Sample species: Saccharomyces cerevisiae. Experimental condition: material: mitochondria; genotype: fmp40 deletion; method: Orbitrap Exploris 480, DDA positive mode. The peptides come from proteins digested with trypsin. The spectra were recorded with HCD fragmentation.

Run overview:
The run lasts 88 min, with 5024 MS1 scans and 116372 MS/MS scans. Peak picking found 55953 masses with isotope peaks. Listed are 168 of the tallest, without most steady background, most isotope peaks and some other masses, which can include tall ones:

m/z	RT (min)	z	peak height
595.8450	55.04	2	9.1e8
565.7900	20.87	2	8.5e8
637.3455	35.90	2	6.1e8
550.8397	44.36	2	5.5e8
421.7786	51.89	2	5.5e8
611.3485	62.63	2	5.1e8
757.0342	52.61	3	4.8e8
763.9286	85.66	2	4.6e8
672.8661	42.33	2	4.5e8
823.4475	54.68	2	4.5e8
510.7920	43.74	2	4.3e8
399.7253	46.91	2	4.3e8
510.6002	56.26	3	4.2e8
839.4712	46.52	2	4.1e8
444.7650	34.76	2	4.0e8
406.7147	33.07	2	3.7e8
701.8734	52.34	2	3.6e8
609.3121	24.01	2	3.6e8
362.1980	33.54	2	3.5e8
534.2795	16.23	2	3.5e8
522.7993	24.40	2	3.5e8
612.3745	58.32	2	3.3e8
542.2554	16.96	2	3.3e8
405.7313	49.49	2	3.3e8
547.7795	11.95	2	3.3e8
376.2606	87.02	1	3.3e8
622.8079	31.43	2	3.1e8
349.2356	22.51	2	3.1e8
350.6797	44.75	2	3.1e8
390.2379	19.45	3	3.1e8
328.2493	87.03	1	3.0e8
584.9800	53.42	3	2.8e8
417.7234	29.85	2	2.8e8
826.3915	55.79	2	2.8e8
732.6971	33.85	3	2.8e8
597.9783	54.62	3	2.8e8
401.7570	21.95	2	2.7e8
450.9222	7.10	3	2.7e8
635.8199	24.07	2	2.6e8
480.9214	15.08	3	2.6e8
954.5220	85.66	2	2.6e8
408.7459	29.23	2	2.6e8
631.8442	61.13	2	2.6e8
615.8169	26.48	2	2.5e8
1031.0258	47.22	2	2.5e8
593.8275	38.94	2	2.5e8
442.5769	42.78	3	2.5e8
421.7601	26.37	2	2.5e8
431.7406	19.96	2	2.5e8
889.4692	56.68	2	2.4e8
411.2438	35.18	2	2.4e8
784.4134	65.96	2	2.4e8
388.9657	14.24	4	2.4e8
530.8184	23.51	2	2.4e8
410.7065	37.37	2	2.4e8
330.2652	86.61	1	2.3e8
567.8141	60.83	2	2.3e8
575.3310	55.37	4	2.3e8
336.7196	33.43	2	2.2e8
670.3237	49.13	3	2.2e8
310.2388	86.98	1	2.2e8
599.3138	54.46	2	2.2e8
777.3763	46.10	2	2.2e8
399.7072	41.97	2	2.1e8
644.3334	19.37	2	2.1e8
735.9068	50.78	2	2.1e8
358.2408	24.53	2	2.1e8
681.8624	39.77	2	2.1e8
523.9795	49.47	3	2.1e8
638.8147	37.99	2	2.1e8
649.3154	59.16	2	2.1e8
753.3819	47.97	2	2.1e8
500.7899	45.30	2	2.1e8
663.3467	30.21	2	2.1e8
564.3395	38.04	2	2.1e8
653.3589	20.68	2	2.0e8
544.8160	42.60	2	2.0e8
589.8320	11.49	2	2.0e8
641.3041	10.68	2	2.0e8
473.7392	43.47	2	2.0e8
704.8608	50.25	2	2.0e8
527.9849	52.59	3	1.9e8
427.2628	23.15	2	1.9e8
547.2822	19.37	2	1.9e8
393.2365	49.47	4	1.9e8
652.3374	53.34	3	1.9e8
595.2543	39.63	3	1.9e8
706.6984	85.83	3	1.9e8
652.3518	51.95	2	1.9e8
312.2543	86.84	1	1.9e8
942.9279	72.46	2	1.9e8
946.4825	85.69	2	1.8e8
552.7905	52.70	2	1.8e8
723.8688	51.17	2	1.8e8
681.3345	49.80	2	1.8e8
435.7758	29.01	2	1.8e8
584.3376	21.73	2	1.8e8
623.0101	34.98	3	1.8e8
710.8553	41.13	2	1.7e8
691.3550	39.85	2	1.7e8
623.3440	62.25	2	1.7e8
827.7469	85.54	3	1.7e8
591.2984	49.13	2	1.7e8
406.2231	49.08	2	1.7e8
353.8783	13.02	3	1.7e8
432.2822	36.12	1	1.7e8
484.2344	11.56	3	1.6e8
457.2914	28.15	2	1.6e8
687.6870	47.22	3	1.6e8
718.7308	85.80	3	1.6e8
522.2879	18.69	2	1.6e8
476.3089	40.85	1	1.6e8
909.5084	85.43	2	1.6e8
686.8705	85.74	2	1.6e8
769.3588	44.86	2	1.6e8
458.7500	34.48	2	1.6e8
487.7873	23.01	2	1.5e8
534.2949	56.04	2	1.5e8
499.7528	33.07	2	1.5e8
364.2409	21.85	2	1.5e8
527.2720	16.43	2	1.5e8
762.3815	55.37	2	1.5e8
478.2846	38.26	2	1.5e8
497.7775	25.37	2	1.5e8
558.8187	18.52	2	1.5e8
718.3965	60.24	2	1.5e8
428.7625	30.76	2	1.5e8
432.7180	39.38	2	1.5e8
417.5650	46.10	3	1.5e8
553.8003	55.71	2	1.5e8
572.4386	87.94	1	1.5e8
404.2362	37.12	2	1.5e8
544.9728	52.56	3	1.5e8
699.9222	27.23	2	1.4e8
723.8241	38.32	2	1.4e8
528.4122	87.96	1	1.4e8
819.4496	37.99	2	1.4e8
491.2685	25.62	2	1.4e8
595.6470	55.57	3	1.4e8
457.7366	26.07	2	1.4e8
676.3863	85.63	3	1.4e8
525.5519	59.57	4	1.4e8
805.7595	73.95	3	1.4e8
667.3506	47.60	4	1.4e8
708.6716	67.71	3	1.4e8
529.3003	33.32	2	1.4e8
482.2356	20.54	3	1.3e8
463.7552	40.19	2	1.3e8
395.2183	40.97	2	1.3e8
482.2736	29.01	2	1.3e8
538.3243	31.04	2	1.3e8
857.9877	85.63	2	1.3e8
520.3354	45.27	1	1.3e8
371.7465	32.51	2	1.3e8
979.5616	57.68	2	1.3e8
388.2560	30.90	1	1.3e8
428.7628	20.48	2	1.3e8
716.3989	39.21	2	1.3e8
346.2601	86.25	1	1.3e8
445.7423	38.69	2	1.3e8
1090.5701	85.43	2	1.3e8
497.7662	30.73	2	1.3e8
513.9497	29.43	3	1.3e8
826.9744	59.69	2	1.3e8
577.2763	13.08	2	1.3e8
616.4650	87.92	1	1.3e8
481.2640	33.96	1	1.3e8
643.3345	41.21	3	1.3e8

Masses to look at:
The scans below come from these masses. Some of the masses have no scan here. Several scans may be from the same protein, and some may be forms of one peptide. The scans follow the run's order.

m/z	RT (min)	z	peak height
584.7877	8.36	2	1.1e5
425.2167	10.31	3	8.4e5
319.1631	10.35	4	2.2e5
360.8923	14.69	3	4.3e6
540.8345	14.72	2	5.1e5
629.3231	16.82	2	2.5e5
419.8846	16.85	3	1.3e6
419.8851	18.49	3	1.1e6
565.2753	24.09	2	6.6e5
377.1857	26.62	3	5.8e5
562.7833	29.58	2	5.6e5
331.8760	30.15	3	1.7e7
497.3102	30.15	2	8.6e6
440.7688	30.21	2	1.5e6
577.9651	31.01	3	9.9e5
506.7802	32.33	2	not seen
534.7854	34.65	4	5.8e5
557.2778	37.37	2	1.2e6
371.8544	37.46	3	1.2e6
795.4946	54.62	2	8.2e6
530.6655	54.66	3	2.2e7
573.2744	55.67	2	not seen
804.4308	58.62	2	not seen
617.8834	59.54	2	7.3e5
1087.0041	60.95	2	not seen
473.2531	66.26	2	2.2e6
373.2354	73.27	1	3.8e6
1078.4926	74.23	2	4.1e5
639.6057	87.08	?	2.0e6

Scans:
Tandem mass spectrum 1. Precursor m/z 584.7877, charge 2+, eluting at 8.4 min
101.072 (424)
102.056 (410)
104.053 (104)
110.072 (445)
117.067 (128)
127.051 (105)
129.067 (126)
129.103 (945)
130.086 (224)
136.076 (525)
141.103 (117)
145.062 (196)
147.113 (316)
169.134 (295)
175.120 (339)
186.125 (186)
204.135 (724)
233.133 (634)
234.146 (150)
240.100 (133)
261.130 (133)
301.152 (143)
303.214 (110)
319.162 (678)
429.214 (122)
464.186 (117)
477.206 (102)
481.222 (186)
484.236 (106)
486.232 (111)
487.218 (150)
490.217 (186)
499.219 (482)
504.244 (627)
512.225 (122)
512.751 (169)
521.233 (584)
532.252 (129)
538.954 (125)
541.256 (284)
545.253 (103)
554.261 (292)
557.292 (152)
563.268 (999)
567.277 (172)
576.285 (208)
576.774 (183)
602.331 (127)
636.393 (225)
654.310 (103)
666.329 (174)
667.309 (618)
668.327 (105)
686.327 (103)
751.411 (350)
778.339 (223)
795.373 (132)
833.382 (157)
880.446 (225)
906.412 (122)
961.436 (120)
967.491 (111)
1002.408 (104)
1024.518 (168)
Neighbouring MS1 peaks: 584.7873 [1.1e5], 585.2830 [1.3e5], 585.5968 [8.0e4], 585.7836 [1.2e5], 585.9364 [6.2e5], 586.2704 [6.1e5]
Fragment matches:
* 175.120 = y1+
* 303.214 = y2+
* 636.393 = y5+
* 751.411 = y6+
* 880.446 = y7+
* 967.491 = y8+
* 1024.518 = y9+
* 512.751 = y9++
* 145.062 = b2+
* 504.244 = y9-NH3++
* 127.051 = b2-H2O+
* 117.067 = a2+
* 102.056 = immonium E
Peptide: GSGSEDSFVKR (firm)
From: F(1)-ATPase inhibitor IF(1), mitochondrial (INH1, P01097)

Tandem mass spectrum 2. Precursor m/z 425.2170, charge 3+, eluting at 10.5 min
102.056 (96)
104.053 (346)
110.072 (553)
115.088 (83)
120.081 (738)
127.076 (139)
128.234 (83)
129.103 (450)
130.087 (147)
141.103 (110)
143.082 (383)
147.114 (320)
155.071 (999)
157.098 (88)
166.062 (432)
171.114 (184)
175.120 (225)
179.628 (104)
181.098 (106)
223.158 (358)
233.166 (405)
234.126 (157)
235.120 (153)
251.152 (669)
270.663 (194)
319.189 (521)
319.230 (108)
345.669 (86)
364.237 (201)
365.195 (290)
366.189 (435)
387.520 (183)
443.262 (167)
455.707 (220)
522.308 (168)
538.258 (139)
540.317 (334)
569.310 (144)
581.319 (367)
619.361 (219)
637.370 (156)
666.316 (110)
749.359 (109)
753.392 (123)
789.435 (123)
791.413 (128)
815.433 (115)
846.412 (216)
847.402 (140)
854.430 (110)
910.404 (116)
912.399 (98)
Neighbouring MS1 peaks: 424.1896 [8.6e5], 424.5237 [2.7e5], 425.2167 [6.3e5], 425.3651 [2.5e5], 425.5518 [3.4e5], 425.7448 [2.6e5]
Fragment matches:
* 147.114 = y1+
* 666.316 = y5+
* 910.404 = y7+
* 455.707 = y7++
* 387.520 = y9+++
* 251.152 = b2+
* 364.237 = b3+
* 129.103 = y1-H2O+
* 130.087 = y1-NH3+
* 749.359 = y6-CH4SO+
* 846.412 = y7-CH4SO+
* 223.158 = a2+
* 102.056 = immonium E
* 104.053 = immonium M
* 110.072 = immonium H
Peptide: IHLPM[+15.9949]EDM[+15.9949]KK (good)
From: Small ribosomal subunit protein uS8m (MRPS8, Q03799)

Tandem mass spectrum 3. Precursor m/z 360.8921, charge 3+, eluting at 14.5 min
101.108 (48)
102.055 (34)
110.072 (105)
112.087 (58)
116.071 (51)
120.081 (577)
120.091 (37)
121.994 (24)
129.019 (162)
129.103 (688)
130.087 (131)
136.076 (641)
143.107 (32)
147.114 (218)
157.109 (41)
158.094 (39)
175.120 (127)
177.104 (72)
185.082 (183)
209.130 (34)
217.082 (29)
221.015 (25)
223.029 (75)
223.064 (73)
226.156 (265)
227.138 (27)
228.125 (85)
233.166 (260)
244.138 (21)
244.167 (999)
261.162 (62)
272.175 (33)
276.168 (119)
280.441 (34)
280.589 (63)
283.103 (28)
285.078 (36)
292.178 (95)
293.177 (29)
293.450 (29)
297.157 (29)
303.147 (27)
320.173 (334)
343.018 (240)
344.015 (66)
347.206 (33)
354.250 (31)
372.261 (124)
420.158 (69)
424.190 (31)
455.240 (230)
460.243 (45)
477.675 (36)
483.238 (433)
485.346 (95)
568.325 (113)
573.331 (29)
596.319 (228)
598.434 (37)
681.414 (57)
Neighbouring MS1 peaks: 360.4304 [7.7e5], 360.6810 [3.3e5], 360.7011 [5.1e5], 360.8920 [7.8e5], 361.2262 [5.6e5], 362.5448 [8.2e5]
Fragment matches:
* 147.114 = y1+
* 244.167 = y2+
* 372.261 = y3+
* 485.346 = y4+
* 598.434 = y5+
* 320.173 = b2+
* 483.238 = b3+
* 596.319 = b4+
* 129.103 = y1-H2O+
* 130.087 = y1-NH3+
* 226.156 = y2-H2O+
* 227.138 = y2-NH3+
* 354.250 = y3-H2O+
* 303.147 = b2-NH3+
* 292.178 = a2+
* 455.240 = a3+
* 568.325 = a4+
* 101.108 = immonium K
* 112.087 = immonium R-NH3
* 136.076 = immonium Y
Peptide: RYYLIKPK (firm)
From: Mitochondrial import inner membrane translocase subunit TIM21 (TIM21, P53220)

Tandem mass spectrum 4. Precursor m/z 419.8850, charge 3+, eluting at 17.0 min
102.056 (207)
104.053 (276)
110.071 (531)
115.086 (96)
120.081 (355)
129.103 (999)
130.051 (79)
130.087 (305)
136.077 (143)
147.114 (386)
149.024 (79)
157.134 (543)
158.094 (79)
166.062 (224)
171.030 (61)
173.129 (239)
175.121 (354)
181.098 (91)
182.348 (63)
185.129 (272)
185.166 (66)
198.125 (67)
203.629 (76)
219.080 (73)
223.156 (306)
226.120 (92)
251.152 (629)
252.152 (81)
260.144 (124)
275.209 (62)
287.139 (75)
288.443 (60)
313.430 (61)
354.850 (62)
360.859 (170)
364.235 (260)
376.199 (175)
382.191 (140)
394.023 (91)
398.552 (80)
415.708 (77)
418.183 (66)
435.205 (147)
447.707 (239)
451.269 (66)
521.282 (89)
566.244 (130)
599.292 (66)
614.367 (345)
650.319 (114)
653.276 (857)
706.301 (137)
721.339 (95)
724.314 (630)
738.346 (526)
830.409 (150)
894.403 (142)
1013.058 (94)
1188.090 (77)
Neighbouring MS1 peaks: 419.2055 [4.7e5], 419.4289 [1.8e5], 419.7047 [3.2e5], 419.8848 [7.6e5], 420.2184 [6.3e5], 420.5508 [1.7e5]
Against scan 2, this peptide measures about 16.00 Da lighter. The peaks in common include scan 2's b2+, b3+ and y1+. Shifted by that mass, divided by the ion's charge: that scan's y5+ to 650.319, y7+ to 894.403, y7++ to 447.707, y9+++ to 382.191.
Fragment matches:
* 147.114 = y1+
* 275.209 = y2+
* 203.629 = y3++
* 521.282 = y4+
* 650.319 = y5+
* 894.403 = y7+
* 447.707 = y7++
* 382.191 = y9+++
* 251.152 = b2+
* 364.235 = b3+
* 129.103 = y1-H2O+
* 130.087 = y1-NH3+
* 830.409 = y7-CH4SO+
* 415.708 = y7-CH4SO++
* 223.156 = a2+
* 398.552 = prec-CH4SO+++
* 102.056 = immonium E
* 104.053 = immonium M
* 110.071 = immonium H
Peptide: IHLPM[+15.9949]EDMKK (firm)
From: Small ribosomal subunit protein uS8m (MRPS8, Q03799)

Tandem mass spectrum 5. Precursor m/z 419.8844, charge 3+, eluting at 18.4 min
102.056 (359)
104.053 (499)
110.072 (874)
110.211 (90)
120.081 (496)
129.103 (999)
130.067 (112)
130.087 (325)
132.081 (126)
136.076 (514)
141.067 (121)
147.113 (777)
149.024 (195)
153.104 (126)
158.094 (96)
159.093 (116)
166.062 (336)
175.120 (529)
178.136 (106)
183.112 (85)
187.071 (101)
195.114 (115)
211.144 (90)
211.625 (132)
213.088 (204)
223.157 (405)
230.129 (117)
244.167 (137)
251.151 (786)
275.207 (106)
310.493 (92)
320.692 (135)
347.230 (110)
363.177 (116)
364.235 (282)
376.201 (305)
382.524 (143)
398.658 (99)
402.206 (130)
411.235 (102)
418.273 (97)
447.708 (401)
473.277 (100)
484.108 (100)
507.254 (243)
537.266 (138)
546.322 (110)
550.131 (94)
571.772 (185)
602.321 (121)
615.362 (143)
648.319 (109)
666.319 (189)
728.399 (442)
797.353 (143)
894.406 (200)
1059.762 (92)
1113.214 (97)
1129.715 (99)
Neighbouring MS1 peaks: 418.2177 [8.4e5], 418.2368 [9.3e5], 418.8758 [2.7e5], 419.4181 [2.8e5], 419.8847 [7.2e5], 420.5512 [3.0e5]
Same precursor as scan 4. A modification may sit on another residue here, which would move the fragments between the two sites. Shared peaks include scan 4's b2+, b3+, y1+, y2+, y7+ and y7++.
Fragment matches:
* 147.113 = y1+
* 275.207 = y2+
* 211.625 = y3++
* 537.266 = y4+
* 666.319 = y5+
* 797.353 = y6+
* 894.406 = y7+
* 447.708 = y7++
* 251.151 = b2+
* 364.235 = b3+
* 129.103 = y1-H2O+
* 130.087 = y1-NH3+
* 223.157 = a2+
* 102.056 = immonium E
* 104.053 = immonium M
* 110.072 = immonium H
Peptide: IHLPMEDM[+15.9949]KK (firm)
From: Small ribosomal subunit protein uS8m (MRPS8, Q03799)

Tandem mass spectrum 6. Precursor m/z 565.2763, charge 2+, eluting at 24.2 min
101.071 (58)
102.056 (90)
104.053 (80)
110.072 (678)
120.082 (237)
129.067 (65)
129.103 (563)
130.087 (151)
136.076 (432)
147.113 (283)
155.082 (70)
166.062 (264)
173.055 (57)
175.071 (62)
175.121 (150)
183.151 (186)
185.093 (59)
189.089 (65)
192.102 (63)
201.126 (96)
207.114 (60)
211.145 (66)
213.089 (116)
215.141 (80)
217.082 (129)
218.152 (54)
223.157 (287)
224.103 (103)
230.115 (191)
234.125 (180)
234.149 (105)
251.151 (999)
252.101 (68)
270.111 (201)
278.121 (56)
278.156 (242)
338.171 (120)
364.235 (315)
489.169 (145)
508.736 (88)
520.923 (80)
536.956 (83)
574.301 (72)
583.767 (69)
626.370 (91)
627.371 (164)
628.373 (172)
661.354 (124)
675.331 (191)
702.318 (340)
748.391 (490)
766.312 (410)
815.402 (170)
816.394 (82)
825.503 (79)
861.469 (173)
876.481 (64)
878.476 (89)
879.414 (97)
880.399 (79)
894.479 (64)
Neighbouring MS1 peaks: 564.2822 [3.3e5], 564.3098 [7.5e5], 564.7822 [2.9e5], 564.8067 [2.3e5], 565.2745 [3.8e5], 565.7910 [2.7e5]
Against scan 5, this peptide measures about 128.09 Da lighter. Shared peaks include scan 5's b2+, b3+ and y1+. Shifted by that mass: that scan's y7+ to 766.312 (y6+ here).
Fragment matches:
* 147.113 = y1+
* 278.156 = y2+
* 766.312 = y6+
* 508.736 = y8++
* 251.151 = b2+
* 364.235 = b3+
* 129.103 = y1-H2O+
* 130.087 = y1-NH3+
* 702.318 = y6-CH4SO+
* 815.402 = y7-CH4SO+
* 223.157 = a2+
* 489.169 = int(PM[+15.9949]ED)
* 102.056 = immonium E
* 104.053 = immonium M
* 110.072 = immonium H
Peptide: IHLPM[+15.9949]EDMK (good)
From: Small ribosomal subunit protein uS8m (MRPS8, Q03799)
Likely interfering peptide: DGPLSTNVEAK, 2+, precursor 565.79. Ions: b2+ 173.055, y2+ 218.152, b3+ 270.111, y6+ 661.354, y7+ 748.391, y8+ 861.469

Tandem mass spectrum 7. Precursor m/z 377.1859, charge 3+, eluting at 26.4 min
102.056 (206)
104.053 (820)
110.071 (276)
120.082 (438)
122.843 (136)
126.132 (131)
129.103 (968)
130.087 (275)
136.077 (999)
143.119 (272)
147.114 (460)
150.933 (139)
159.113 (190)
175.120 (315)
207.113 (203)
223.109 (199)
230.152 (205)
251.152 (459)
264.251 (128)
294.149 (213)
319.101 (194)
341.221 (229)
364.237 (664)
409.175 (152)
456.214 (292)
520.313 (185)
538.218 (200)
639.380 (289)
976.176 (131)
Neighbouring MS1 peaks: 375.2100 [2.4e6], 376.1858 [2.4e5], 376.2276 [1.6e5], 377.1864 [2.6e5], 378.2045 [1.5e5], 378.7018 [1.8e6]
Same neutral mass as scan 6, in a different charge state, but 2 min later. A modification may sit on another residue here, which would move the fragments between the two sites. Shared peaks include scan 6's b2+, b3+ and y1+.
Fragment matches:
* 147.114 = y1+
* 294.149 = y2+
* 409.175 = y3+
* 538.218 = y4+
* 251.152 = b2+
* 364.237 = b3+
* 129.103 = y1-H2O+
* 130.087 = y1-NH3+
* 230.152 = y2-CH4SO+
* 102.056 = immonium E
* 104.053 = immonium M
* 110.071 = immonium H
Peptide: IHLPMEDM[+15.9949]K (firm)
From: Small ribosomal subunit protein uS8m (MRPS8, Q03799)

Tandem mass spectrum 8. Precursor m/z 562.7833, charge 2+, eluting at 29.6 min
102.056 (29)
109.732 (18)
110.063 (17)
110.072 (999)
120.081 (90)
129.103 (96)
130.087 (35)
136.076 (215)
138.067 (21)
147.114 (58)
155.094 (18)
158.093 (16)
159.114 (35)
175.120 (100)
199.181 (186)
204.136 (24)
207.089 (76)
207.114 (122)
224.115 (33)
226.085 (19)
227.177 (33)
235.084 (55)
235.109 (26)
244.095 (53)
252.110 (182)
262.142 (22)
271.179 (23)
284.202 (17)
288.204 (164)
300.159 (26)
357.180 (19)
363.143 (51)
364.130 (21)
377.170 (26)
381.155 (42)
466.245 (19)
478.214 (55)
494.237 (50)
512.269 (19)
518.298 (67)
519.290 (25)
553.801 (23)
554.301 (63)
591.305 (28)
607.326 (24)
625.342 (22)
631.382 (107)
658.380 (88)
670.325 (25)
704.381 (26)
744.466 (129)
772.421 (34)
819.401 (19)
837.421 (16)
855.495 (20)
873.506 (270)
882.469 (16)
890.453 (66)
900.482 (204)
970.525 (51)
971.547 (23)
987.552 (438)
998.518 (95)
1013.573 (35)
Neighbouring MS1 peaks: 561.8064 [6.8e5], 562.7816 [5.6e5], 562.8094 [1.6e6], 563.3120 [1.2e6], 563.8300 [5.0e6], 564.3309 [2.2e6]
Fragment matches:
* 147.114 = y1+
* 262.142 = y2+
* 377.170 = y3+
* 478.214 = y4+
* 591.305 = y5+
* 704.381 = y6+
* 890.453 = y8+
* 235.109 = b2+
* 129.103 = y1-H2O+
* 130.087 = y1-NH3+
* 207.114 = a2+
* 102.056 = immonium E
* 136.076 = immonium Y
Peptide: AYGELITN[+0.9840]DK (good)
From: Mitochondrial import inner membrane translocase subunit TIM21 (TIM21, P53220)

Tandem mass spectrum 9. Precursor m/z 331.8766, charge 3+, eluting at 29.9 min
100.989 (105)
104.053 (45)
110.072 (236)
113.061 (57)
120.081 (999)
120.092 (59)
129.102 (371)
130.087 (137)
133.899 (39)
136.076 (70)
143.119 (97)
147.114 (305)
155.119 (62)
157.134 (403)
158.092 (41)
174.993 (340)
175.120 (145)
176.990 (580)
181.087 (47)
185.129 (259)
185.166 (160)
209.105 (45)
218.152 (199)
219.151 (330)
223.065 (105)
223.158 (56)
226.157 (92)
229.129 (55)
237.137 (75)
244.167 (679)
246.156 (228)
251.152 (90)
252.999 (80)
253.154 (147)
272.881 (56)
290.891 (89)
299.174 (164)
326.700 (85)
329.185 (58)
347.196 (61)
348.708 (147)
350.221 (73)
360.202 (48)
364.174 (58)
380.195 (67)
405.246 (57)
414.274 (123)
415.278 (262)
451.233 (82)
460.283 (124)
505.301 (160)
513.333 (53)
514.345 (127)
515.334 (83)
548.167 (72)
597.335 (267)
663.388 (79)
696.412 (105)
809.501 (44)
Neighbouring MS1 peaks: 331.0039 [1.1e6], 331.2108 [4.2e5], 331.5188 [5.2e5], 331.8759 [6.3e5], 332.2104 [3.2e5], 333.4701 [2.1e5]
Fragment matches:
* 147.114 = y1+
* 218.152 = y2+
* 347.196 = y3+
* 460.283 = y4+
* 597.335 = y5+
* 299.174 = y5++
* 696.412 = y6+
* 348.708 = y6++
* 809.501 = y7+
* 405.246 = y7++
* 185.129 = b2+
* 129.102 = y1-H2O+
* 130.087 = y1-NH3+
* 329.185 = y3-H2O+
* 157.134 = a2+
* 350.221 = int(LVH)
* 380.195 = int(HLE)
* 451.233 = int(HLEA)
* 110.072 = immonium H
Peptide: IALVHLEAK (firm)
From: Mitochondrial import inner membrane translocase subunit TIM21 (TIM21, P53220)

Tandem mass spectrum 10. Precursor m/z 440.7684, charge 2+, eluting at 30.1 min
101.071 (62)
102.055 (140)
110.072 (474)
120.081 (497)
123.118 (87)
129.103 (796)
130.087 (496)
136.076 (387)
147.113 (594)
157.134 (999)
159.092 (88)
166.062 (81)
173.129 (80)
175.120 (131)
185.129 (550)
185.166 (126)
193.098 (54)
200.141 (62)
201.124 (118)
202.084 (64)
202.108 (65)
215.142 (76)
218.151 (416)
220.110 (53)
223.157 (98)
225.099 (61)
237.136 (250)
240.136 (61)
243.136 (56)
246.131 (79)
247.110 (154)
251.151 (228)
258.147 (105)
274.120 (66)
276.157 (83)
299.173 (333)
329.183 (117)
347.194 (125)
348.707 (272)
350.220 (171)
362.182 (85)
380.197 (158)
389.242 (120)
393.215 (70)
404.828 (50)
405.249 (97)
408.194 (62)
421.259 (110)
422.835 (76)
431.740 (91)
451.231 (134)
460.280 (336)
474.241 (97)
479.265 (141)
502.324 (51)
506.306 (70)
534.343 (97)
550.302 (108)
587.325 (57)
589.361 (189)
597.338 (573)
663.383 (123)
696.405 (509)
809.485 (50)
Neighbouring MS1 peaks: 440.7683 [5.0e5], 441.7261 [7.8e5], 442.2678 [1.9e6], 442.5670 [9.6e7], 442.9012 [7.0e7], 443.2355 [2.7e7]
Against scan 9, the neutral mass is about 113.09 Da lighter. The peaks in common include scan 9's y3+, y4+, y5+, y5++, y6+, y6++, y7+ and y7++.
Fragment matches:
* 147.113 = y1+
* 218.151 = y2+
* 347.194 = y3+
* 460.280 = y4+
* 597.338 = y5+
* 299.173 = y5++
* 696.405 = y6+
* 348.707 = y6++
* 809.485 = y7+
* 405.249 = y7++
* 185.129 = b2+
* 421.259 = b4+
* 534.343 = b5+
* 663.383 = b6+
* 129.103 = y1-H2O+
* 130.087 = y1-NH3+
* 200.141 = y2-H2O+
* 201.124 = y2-NH3+
* 329.183 = y3-H2O+
* 157.134 = a2+
* 215.142 = int(LE-CO)
* 223.157 = int(HL-CO)
* 237.136 = int(VH)
* 243.136 = int(LE)
* 251.151 = int(HL)
* 350.220 = int(LVH)
* 362.182 = int(HLE-H2O)
* 380.197 = int(HLE)
* 451.231 = int(HLEA)
* 479.265 = int(VHLE)
* 102.055 = immonium E
* 110.072 = immonium H
Peptide: ALVHLEAK (firm)
From: Mitochondrial import inner membrane translocase subunit TIM21 (TIM21, P53220)

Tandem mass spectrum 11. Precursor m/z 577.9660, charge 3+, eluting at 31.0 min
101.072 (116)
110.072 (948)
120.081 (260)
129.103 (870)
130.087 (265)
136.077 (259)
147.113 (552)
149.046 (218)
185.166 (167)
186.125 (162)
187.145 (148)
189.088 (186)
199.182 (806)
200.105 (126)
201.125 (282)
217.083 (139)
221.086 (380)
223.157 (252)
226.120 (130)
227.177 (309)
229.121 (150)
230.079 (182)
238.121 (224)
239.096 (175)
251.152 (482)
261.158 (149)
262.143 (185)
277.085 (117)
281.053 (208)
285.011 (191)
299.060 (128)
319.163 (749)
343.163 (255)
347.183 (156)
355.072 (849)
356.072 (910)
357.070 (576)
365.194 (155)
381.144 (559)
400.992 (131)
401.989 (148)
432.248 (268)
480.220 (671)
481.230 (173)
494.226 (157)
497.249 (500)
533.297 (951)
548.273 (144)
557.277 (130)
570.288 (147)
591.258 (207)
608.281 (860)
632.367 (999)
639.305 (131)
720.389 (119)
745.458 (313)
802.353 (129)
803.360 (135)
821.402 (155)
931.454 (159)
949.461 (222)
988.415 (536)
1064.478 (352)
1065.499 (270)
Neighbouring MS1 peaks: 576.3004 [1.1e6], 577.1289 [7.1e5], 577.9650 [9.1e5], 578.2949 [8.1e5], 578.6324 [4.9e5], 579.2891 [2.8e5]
Fragment matches:
* 147.113 = y1+
* 821.402 = y7+
* 949.461 = y9+
* 1064.478 = y10+
* 639.305 = y12++
* 227.177 = b2+
* 129.103 = y1-H2O+
* 130.087 = y1-NH3+
* 931.454 = y9-H2O+
* 199.182 = a2+
Peptide: LLLDNVDGATNSDKEK (good)
From: CCR4-associated factor 4 (CAF4, P36130)

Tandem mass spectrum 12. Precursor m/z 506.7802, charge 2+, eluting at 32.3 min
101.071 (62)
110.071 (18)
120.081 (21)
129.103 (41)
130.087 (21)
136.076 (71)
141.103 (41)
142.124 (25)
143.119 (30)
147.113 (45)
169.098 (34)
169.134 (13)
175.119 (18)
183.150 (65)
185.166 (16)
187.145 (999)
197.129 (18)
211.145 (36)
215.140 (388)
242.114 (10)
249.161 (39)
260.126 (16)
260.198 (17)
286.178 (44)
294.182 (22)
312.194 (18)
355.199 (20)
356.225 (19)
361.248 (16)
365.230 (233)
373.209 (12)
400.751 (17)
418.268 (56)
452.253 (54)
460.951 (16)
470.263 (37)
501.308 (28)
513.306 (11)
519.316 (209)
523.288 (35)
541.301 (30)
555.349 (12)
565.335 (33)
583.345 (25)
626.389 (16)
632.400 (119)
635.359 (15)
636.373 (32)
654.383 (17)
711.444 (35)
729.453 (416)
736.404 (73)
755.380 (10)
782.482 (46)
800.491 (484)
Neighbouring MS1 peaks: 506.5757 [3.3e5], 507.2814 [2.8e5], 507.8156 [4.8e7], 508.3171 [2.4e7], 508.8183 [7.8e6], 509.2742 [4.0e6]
Fragment matches:
* 175.119 = y1+
* 635.359 = y5+
* 736.404 = y6+
* 249.161 = a2+
* 136.076 = immonium Y
Peptide: YITSPIYR (speculative)
From: CCR4-associated factor 4 (CAF4, P36130), if the peptide is right

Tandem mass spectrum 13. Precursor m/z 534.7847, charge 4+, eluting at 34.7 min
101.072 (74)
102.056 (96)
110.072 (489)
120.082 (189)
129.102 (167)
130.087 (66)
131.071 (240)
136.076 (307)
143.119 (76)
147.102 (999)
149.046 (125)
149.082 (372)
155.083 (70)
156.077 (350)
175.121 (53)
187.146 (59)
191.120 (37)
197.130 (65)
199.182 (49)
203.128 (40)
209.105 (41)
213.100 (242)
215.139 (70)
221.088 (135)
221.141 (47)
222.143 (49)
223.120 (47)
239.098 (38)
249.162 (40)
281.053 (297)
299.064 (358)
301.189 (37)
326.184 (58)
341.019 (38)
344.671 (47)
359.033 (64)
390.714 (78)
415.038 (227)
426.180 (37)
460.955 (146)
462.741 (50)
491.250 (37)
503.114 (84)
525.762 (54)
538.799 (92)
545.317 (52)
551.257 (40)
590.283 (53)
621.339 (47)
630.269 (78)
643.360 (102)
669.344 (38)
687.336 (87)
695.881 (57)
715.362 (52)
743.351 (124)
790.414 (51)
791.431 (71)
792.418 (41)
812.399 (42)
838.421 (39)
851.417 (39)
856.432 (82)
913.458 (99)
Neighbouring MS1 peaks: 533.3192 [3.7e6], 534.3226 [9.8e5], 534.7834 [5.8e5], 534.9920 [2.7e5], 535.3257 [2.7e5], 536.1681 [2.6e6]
Fragment matches:
* 590.283 = y6+
* 687.336 = y7+
* 851.417 = y15++
* 792.418 = b7+
* 538.799 = b9++
* 129.102 = y1-H2O+
* 130.087 = y1-NH3+
* 199.182 = a2+
* 101.072 = immonium Q
* 102.056 = immonium E
* 110.072 = immonium H
* 136.076 = immonium Y
Peptide: ILAHLDEQRYPLPN[+0.9840]GAAEK (tentative)
From: CCR4-associated factor 4 (CAF4, P36130), if the peptide is right

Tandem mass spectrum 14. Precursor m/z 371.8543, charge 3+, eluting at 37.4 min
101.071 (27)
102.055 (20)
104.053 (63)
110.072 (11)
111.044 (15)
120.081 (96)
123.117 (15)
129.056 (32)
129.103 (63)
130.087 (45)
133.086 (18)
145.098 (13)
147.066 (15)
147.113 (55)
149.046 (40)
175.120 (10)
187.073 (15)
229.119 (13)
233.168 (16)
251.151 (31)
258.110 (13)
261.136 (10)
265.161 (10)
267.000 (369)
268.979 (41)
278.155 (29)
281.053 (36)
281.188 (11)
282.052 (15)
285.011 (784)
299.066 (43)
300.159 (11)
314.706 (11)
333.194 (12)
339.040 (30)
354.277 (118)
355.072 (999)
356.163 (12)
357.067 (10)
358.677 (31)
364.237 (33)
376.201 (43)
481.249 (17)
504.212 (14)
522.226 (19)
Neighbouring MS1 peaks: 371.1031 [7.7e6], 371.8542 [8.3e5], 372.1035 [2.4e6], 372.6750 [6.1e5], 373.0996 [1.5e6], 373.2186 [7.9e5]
Relative to scan 7, the neutral mass is about 15.99 Da lighter. Recurring here: scan 7's b2+, b3+ and y1+. Shifted by that mass: scan 7's y2+ to 278.155, y4+ to 522.226.
Fragment matches:
* 147.113 = y1+
* 278.155 = y2+
* 522.226 = y4+
* 251.151 = b2+
* 364.237 = b3+
* 129.103 = y1-H2O+
* 130.087 = y1-NH3+
* 504.212 = y4-H2O+
* 102.055 = immonium E
* 104.053 = immonium M
* 110.072 = immonium H
Peptide: IHLPMEDMK (good)
From: Small ribosomal subunit protein uS8m (MRPS8, Q03799)

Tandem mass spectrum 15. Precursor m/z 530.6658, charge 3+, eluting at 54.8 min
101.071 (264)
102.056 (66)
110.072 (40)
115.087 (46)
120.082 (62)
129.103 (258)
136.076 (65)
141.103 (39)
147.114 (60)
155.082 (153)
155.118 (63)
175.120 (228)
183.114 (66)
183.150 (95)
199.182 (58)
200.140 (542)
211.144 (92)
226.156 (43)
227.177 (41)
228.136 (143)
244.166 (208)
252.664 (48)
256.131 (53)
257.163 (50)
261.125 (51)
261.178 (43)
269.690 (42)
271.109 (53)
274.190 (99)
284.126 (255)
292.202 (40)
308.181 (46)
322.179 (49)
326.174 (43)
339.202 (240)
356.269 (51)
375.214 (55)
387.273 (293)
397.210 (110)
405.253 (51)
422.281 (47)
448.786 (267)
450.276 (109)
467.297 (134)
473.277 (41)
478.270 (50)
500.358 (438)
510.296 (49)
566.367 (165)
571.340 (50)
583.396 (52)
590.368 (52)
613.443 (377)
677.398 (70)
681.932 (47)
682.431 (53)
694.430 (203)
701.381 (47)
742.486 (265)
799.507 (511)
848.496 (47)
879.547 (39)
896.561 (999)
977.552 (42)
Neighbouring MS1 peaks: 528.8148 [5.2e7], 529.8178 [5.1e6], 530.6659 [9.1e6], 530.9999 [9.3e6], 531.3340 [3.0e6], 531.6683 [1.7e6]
Fragment matches:
* 175.120 = y1+
* 274.190 = y2+
* 387.273 = y3+
* 500.358 = y4+
* 613.443 = y5+
* 742.486 = y6+
* 799.507 = y7+
* 896.561 = y8+
* 448.786 = y8++
* 681.932 = y12++
* 228.136 = b2+
* 566.367 = b5+
* 694.430 = b6+
* 848.496 = b8+
* 977.552 = b9+
* 257.163 = y2-NH3+
* 339.202 = b3-NH3+
* 677.398 = b6-NH3+
* 200.140 = a2+
* 155.082 = int(PG)
* 183.150 = int(PL-CO)
* 199.182 = int(LI-CO)
* 211.144 = int(PL)
* 226.156 = int(KP)
* 227.177 = int(LI)
* 284.126 = int(PGE)
* 397.210 = int(PGEL)
* 467.297 = int(KPLQ)
* 510.296 = int(PGELI)
* 101.071 = immonium Q
* 102.056 = immonium E
* 682.431 = y12++ isotope
Peptide: NIKPLQPGELILVR (firm)
From: Small ribosomal subunit protein uS8m (MRPS8, Q03799)

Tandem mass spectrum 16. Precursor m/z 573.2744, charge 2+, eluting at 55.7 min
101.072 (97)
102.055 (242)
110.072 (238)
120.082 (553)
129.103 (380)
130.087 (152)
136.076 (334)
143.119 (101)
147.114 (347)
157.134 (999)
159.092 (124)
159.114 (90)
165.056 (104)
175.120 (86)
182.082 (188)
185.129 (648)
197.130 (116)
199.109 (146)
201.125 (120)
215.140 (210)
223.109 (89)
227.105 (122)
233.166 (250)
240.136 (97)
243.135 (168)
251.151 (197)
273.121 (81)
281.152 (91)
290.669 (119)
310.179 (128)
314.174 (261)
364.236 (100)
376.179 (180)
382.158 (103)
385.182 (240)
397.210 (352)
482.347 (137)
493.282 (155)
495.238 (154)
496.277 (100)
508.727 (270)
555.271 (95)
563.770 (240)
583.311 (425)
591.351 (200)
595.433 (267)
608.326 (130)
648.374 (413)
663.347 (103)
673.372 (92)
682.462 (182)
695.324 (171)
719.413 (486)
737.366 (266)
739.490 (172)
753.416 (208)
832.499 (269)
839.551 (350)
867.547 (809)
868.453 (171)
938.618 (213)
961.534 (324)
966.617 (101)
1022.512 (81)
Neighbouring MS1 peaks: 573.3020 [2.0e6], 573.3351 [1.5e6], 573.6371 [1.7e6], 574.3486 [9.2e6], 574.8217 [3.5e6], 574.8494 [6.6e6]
Against scan 6, this peptide measures about 16.00 Da heavier. Recurring here: that scan's b2+, b3+ and y1+.
Fragment matches:
* 147.114 = y1+
* 251.151 = b2+
* 364.236 = b3+
* 608.326 = b5+
* 737.366 = b6+
* 129.103 = y1-H2O+
* 130.087 = y1-NH3+
* 673.372 = b6-CH4SO+
* 102.055 = immonium E
* 110.072 = immonium H
Peptide: IHLPM[+15.9949]EDM[+15.9949]K (good)
From: Small ribosomal subunit protein uS8m (MRPS8, Q03799)
Likely interfering peptide: M[+15.9949]PHLIELDGLSVSYK, 3+, precursor 573.30. Ions: y2+ 310.179, b3+ 382.158, y3+ 397.210, b4+ 495.238, y4+ 496.277, y5+ 583.311, y7+ 753.416

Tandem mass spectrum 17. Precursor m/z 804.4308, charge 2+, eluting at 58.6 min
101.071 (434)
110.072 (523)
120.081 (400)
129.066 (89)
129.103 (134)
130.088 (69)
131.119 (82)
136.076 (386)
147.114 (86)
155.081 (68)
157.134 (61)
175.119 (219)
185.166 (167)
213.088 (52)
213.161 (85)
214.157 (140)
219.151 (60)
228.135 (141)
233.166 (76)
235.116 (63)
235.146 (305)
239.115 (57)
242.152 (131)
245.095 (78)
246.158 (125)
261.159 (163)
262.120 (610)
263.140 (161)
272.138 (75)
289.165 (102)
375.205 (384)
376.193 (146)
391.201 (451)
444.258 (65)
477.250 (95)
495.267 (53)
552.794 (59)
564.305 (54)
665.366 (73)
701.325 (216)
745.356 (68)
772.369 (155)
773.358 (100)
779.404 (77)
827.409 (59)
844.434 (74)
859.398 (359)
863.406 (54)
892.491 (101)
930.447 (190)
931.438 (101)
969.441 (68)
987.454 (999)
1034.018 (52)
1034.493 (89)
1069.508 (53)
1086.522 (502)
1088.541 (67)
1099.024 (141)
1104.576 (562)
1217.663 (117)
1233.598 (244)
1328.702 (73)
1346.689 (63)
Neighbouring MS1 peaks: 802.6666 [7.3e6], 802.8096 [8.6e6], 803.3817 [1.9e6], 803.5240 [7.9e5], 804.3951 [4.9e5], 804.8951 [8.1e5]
Fragment matches:
* 147.114 = y1+
* 261.159 = y2+
* 665.366 = y6+
* 779.404 = y7+
* 892.491 = y8+
* 1104.576 = y10+
* 552.794 = y10++
* 1217.663 = y11+
* 263.140 = b2+
* 391.201 = b3+
* 129.103 = y1-H2O+
* 130.088 = y1-NH3+
* 495.267 = y9-H2O++
* 1328.702 = y12-NH3+
* 235.146 = a2+
* 101.071 = immonium Q
* 120.081 = immonium F
* 136.076 = immonium Y
Peptide: YVQLPDINTGFVNK (firm)
From: CCR4-associated factor 4 (CAF4, P36130)

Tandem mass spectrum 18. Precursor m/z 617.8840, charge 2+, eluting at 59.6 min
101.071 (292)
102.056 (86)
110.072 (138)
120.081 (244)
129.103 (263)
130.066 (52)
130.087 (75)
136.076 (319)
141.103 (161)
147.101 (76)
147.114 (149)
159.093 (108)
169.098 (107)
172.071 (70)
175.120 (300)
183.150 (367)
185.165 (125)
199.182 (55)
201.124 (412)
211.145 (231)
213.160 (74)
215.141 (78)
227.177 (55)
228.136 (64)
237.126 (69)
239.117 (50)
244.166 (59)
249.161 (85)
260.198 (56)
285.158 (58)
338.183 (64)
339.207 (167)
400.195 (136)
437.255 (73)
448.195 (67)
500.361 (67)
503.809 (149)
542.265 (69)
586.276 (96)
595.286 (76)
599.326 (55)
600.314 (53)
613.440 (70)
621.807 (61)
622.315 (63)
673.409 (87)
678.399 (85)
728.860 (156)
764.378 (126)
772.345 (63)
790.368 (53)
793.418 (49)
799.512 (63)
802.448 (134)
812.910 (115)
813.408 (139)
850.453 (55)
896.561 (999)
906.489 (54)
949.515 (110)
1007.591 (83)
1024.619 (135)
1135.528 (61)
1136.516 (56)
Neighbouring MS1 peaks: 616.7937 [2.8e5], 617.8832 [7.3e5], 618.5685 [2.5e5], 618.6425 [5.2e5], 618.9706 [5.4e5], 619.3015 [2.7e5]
Compared with scan 15, this peptide measures about 355.22 Da lighter. The peaks in common include that scan's y1+, y4+, y5+, y7+ and y8+. Shifted by that mass: scan 15's b5+ to 211.145 (b2+ here), b6+ to 339.207 (b3+ here), b9+ to 622.315 (b6+ here).
Fragment matches:
* 175.120 = y1+
* 500.361 = y4+
* 613.440 = y5+
* 799.512 = y7+
* 896.561 = y8+
* 1024.619 = y9+
* 211.145 = b2+
* 339.207 = b3+
* 622.315 = b6+
* 1007.591 = y9-NH3+
* 503.809 = y9-H2O++
* 183.150 = a2+
* 101.071 = immonium Q
* 102.056 = immonium E
Peptide: PLQPGELILVR (firm)
From: Small ribosomal subunit protein uS8m (MRPS8, Q03799)

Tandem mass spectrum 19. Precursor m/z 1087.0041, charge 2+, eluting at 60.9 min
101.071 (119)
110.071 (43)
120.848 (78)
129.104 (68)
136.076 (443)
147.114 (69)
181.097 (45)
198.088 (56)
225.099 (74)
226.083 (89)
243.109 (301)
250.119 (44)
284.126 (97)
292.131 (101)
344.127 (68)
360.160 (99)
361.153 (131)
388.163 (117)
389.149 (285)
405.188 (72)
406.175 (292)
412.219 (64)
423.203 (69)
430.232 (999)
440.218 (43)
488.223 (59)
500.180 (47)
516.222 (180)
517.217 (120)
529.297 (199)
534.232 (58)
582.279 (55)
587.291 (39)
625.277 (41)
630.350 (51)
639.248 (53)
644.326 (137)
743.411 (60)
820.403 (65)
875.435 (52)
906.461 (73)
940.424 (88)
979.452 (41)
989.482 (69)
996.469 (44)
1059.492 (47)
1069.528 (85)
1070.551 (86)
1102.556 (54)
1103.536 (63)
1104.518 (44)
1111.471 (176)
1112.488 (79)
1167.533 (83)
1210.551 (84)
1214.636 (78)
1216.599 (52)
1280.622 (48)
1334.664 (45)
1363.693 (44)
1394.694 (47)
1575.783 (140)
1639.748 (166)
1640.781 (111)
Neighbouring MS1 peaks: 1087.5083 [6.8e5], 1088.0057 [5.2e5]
Fragment matches:
* 147.114 = y1+
* 430.232 = y4+
* 529.297 = y5+
* 644.326 = y6+
* 906.461 = y8+
* 1167.533 = y10+
* 1280.622 = y11+
* 1639.748 = y14+
* 820.403 = y14++
* 243.109 = b2+
* 406.175 = b3+
* 534.232 = b4+
* 129.104 = y1-H2O+
* 412.219 = y4-H2O+
* 1103.536 = y10-CH4SO+
* 1363.693 = y12-CH4SO+
* 1575.783 = y14-CH4SO+
* 225.099 = b2-H2O+
* 226.083 = b2-NH3+
* 388.163 = b3-H2O+
* 389.149 = b3-NH3+
* 516.222 = b4-H2O+
* 101.071 = a1+
* 284.126 = int(PGE)
* 292.131 = int(YQ)
* 136.076 = immonium Y
Peptide: QNYQPDFINM[+15.9949]YVDVPGEK (firm)
From: Mitochondrial import inner membrane translocase subunit TIM21 (TIM21, P53220)

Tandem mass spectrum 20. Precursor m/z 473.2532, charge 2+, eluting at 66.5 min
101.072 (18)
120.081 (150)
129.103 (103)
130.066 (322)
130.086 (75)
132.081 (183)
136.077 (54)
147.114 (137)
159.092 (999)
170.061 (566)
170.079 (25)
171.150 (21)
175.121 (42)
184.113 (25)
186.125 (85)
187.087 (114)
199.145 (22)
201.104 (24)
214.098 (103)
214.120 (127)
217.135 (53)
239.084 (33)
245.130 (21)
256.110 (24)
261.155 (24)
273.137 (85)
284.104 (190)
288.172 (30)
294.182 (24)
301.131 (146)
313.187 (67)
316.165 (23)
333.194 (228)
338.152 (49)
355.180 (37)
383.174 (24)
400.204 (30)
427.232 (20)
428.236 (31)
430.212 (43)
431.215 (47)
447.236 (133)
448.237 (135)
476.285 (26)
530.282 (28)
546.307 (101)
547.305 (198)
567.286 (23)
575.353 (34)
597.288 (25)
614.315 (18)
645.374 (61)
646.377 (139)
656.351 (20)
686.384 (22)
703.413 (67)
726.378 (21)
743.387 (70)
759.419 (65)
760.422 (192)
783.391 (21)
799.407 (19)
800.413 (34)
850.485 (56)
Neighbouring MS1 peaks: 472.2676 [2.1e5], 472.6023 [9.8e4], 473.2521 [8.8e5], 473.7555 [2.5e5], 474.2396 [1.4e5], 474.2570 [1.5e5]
Fragment matches: none made
Peptide: no confident match

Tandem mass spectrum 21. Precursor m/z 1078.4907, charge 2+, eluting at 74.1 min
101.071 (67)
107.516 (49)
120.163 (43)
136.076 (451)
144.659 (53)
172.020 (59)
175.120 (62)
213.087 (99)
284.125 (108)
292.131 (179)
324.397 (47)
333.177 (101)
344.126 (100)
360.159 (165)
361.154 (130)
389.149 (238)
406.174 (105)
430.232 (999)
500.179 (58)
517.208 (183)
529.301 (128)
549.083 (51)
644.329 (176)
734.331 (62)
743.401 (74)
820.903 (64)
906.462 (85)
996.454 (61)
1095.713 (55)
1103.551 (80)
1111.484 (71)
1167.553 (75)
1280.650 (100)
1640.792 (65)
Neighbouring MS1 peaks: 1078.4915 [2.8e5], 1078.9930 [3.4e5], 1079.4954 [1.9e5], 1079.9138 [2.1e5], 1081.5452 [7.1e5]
Compared with scan 19, this peptide measures about 17.03 Da lighter. Recurring here: scan 19's y4+, y5+, y6+, y8+ and y10+. Moved by the same mass: scan 19's b3+ to 389.149, b4+ to 517.208.
Fragment matches:
* 333.177 = y3+
* 430.232 = y4+
* 529.301 = y5+
* 644.329 = y6+
* 743.401 = y7+
* 906.462 = y8+
* 1167.553 = y10+
* 389.149 = b3+
* 517.208 = b4+
* 1103.551 = y10-CH4SO+
* 500.179 = b4-NH3+
* 361.154 = a3+
* 213.087 = int(PD)
* 284.125 = int(PGE)
* 292.131 = int(YQ)
* 360.159 = int(PDF)
* 406.174 = int(NYQ)
* 101.071 = immonium Q
* 136.076 = immonium Y
Peptide: [-17.0265]-QNYQPDFINM[+15.9949]YVDVPGEK (firm)
From: Mitochondrial import inner membrane translocase subunit TIM21 (TIM21, P53220)

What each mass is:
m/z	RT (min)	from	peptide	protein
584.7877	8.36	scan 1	GSGSEDSFVKR	INH1
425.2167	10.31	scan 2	IHLPM[+15.9949]EDM[+15.9949]KK	MRPS8
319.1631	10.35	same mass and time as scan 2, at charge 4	IHLPM[+15.9949]EDM[+15.9949]KK	MRPS8
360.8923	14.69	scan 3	RYYLIKPK	TIM21
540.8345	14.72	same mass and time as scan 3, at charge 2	RYYLIKPK	TIM21
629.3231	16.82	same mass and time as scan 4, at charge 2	IHLPM[+15.9949]EDMKK	MRPS8
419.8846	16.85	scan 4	IHLPM[+15.9949]EDMKK	MRPS8
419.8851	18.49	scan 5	IHLPMEDM[+15.9949]KK	MRPS8
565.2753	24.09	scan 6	IHLPM[+15.9949]EDMK	MRPS8
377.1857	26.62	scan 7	IHLPMEDM[+15.9949]K	MRPS8
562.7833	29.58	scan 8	AYGELITN[+0.9840]DK	TIM21
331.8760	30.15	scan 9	IALVHLEAK	TIM21
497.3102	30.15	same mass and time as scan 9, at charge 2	IALVHLEAK	TIM21
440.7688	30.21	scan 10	ALVHLEAK	TIM21
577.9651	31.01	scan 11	LLLDNVDGATNSDKEK	CAF4
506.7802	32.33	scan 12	YITSPIYR (only a guess)	CAF4, if the peptide is right
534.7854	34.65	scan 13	ILAHLDEQRYPLPN[+0.9840]GAAEK (only a guess)	CAF4, if the peptide is right
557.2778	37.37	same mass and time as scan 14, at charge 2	IHLPMEDMK	MRPS8
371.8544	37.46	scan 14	IHLPMEDMK	MRPS8
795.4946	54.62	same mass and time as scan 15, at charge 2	NIKPLQPGELILVR	MRPS8
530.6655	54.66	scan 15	NIKPLQPGELILVR	MRPS8
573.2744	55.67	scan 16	IHLPM[+15.9949]EDM[+15.9949]K	MRPS8
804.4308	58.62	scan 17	YVQLPDINTGFVNK	CAF4
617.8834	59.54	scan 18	PLQPGELILVR	MRPS8
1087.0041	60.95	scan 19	QNYQPDFINM[+15.9949]YVDVPGEK	TIM21
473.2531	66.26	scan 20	unlabelled	-
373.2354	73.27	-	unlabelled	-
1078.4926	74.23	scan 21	[-17.0265]-QNYQPDFINM[+15.9949]YVDVPGEK	TIM21
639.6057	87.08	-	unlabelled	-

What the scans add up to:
- Scans 2, 4, 5, 6, 7, 14, 15, 16 and 18: 4 peptides of Small ribosomal subunit protein uS8m (MRPS8, Q03799). These scans cover residues 99-108 and 117-130 of its 155 residues.
- Scans 3, 8, 9, 10, 19 and 21: 5 peptides of Mitochondrial import inner membrane translocase subunit TIM21 (TIM21, P53220). These scans cover residues 140-149, 182-190 and 194-219 of its 239 residues.
- Scans 11 and 17: 2 peptides of CCR4-associated factor 4 (CAF4, P36130). These scans cover residues 125-154 of its 643 residues. Scans 12 and 13 may belong here too.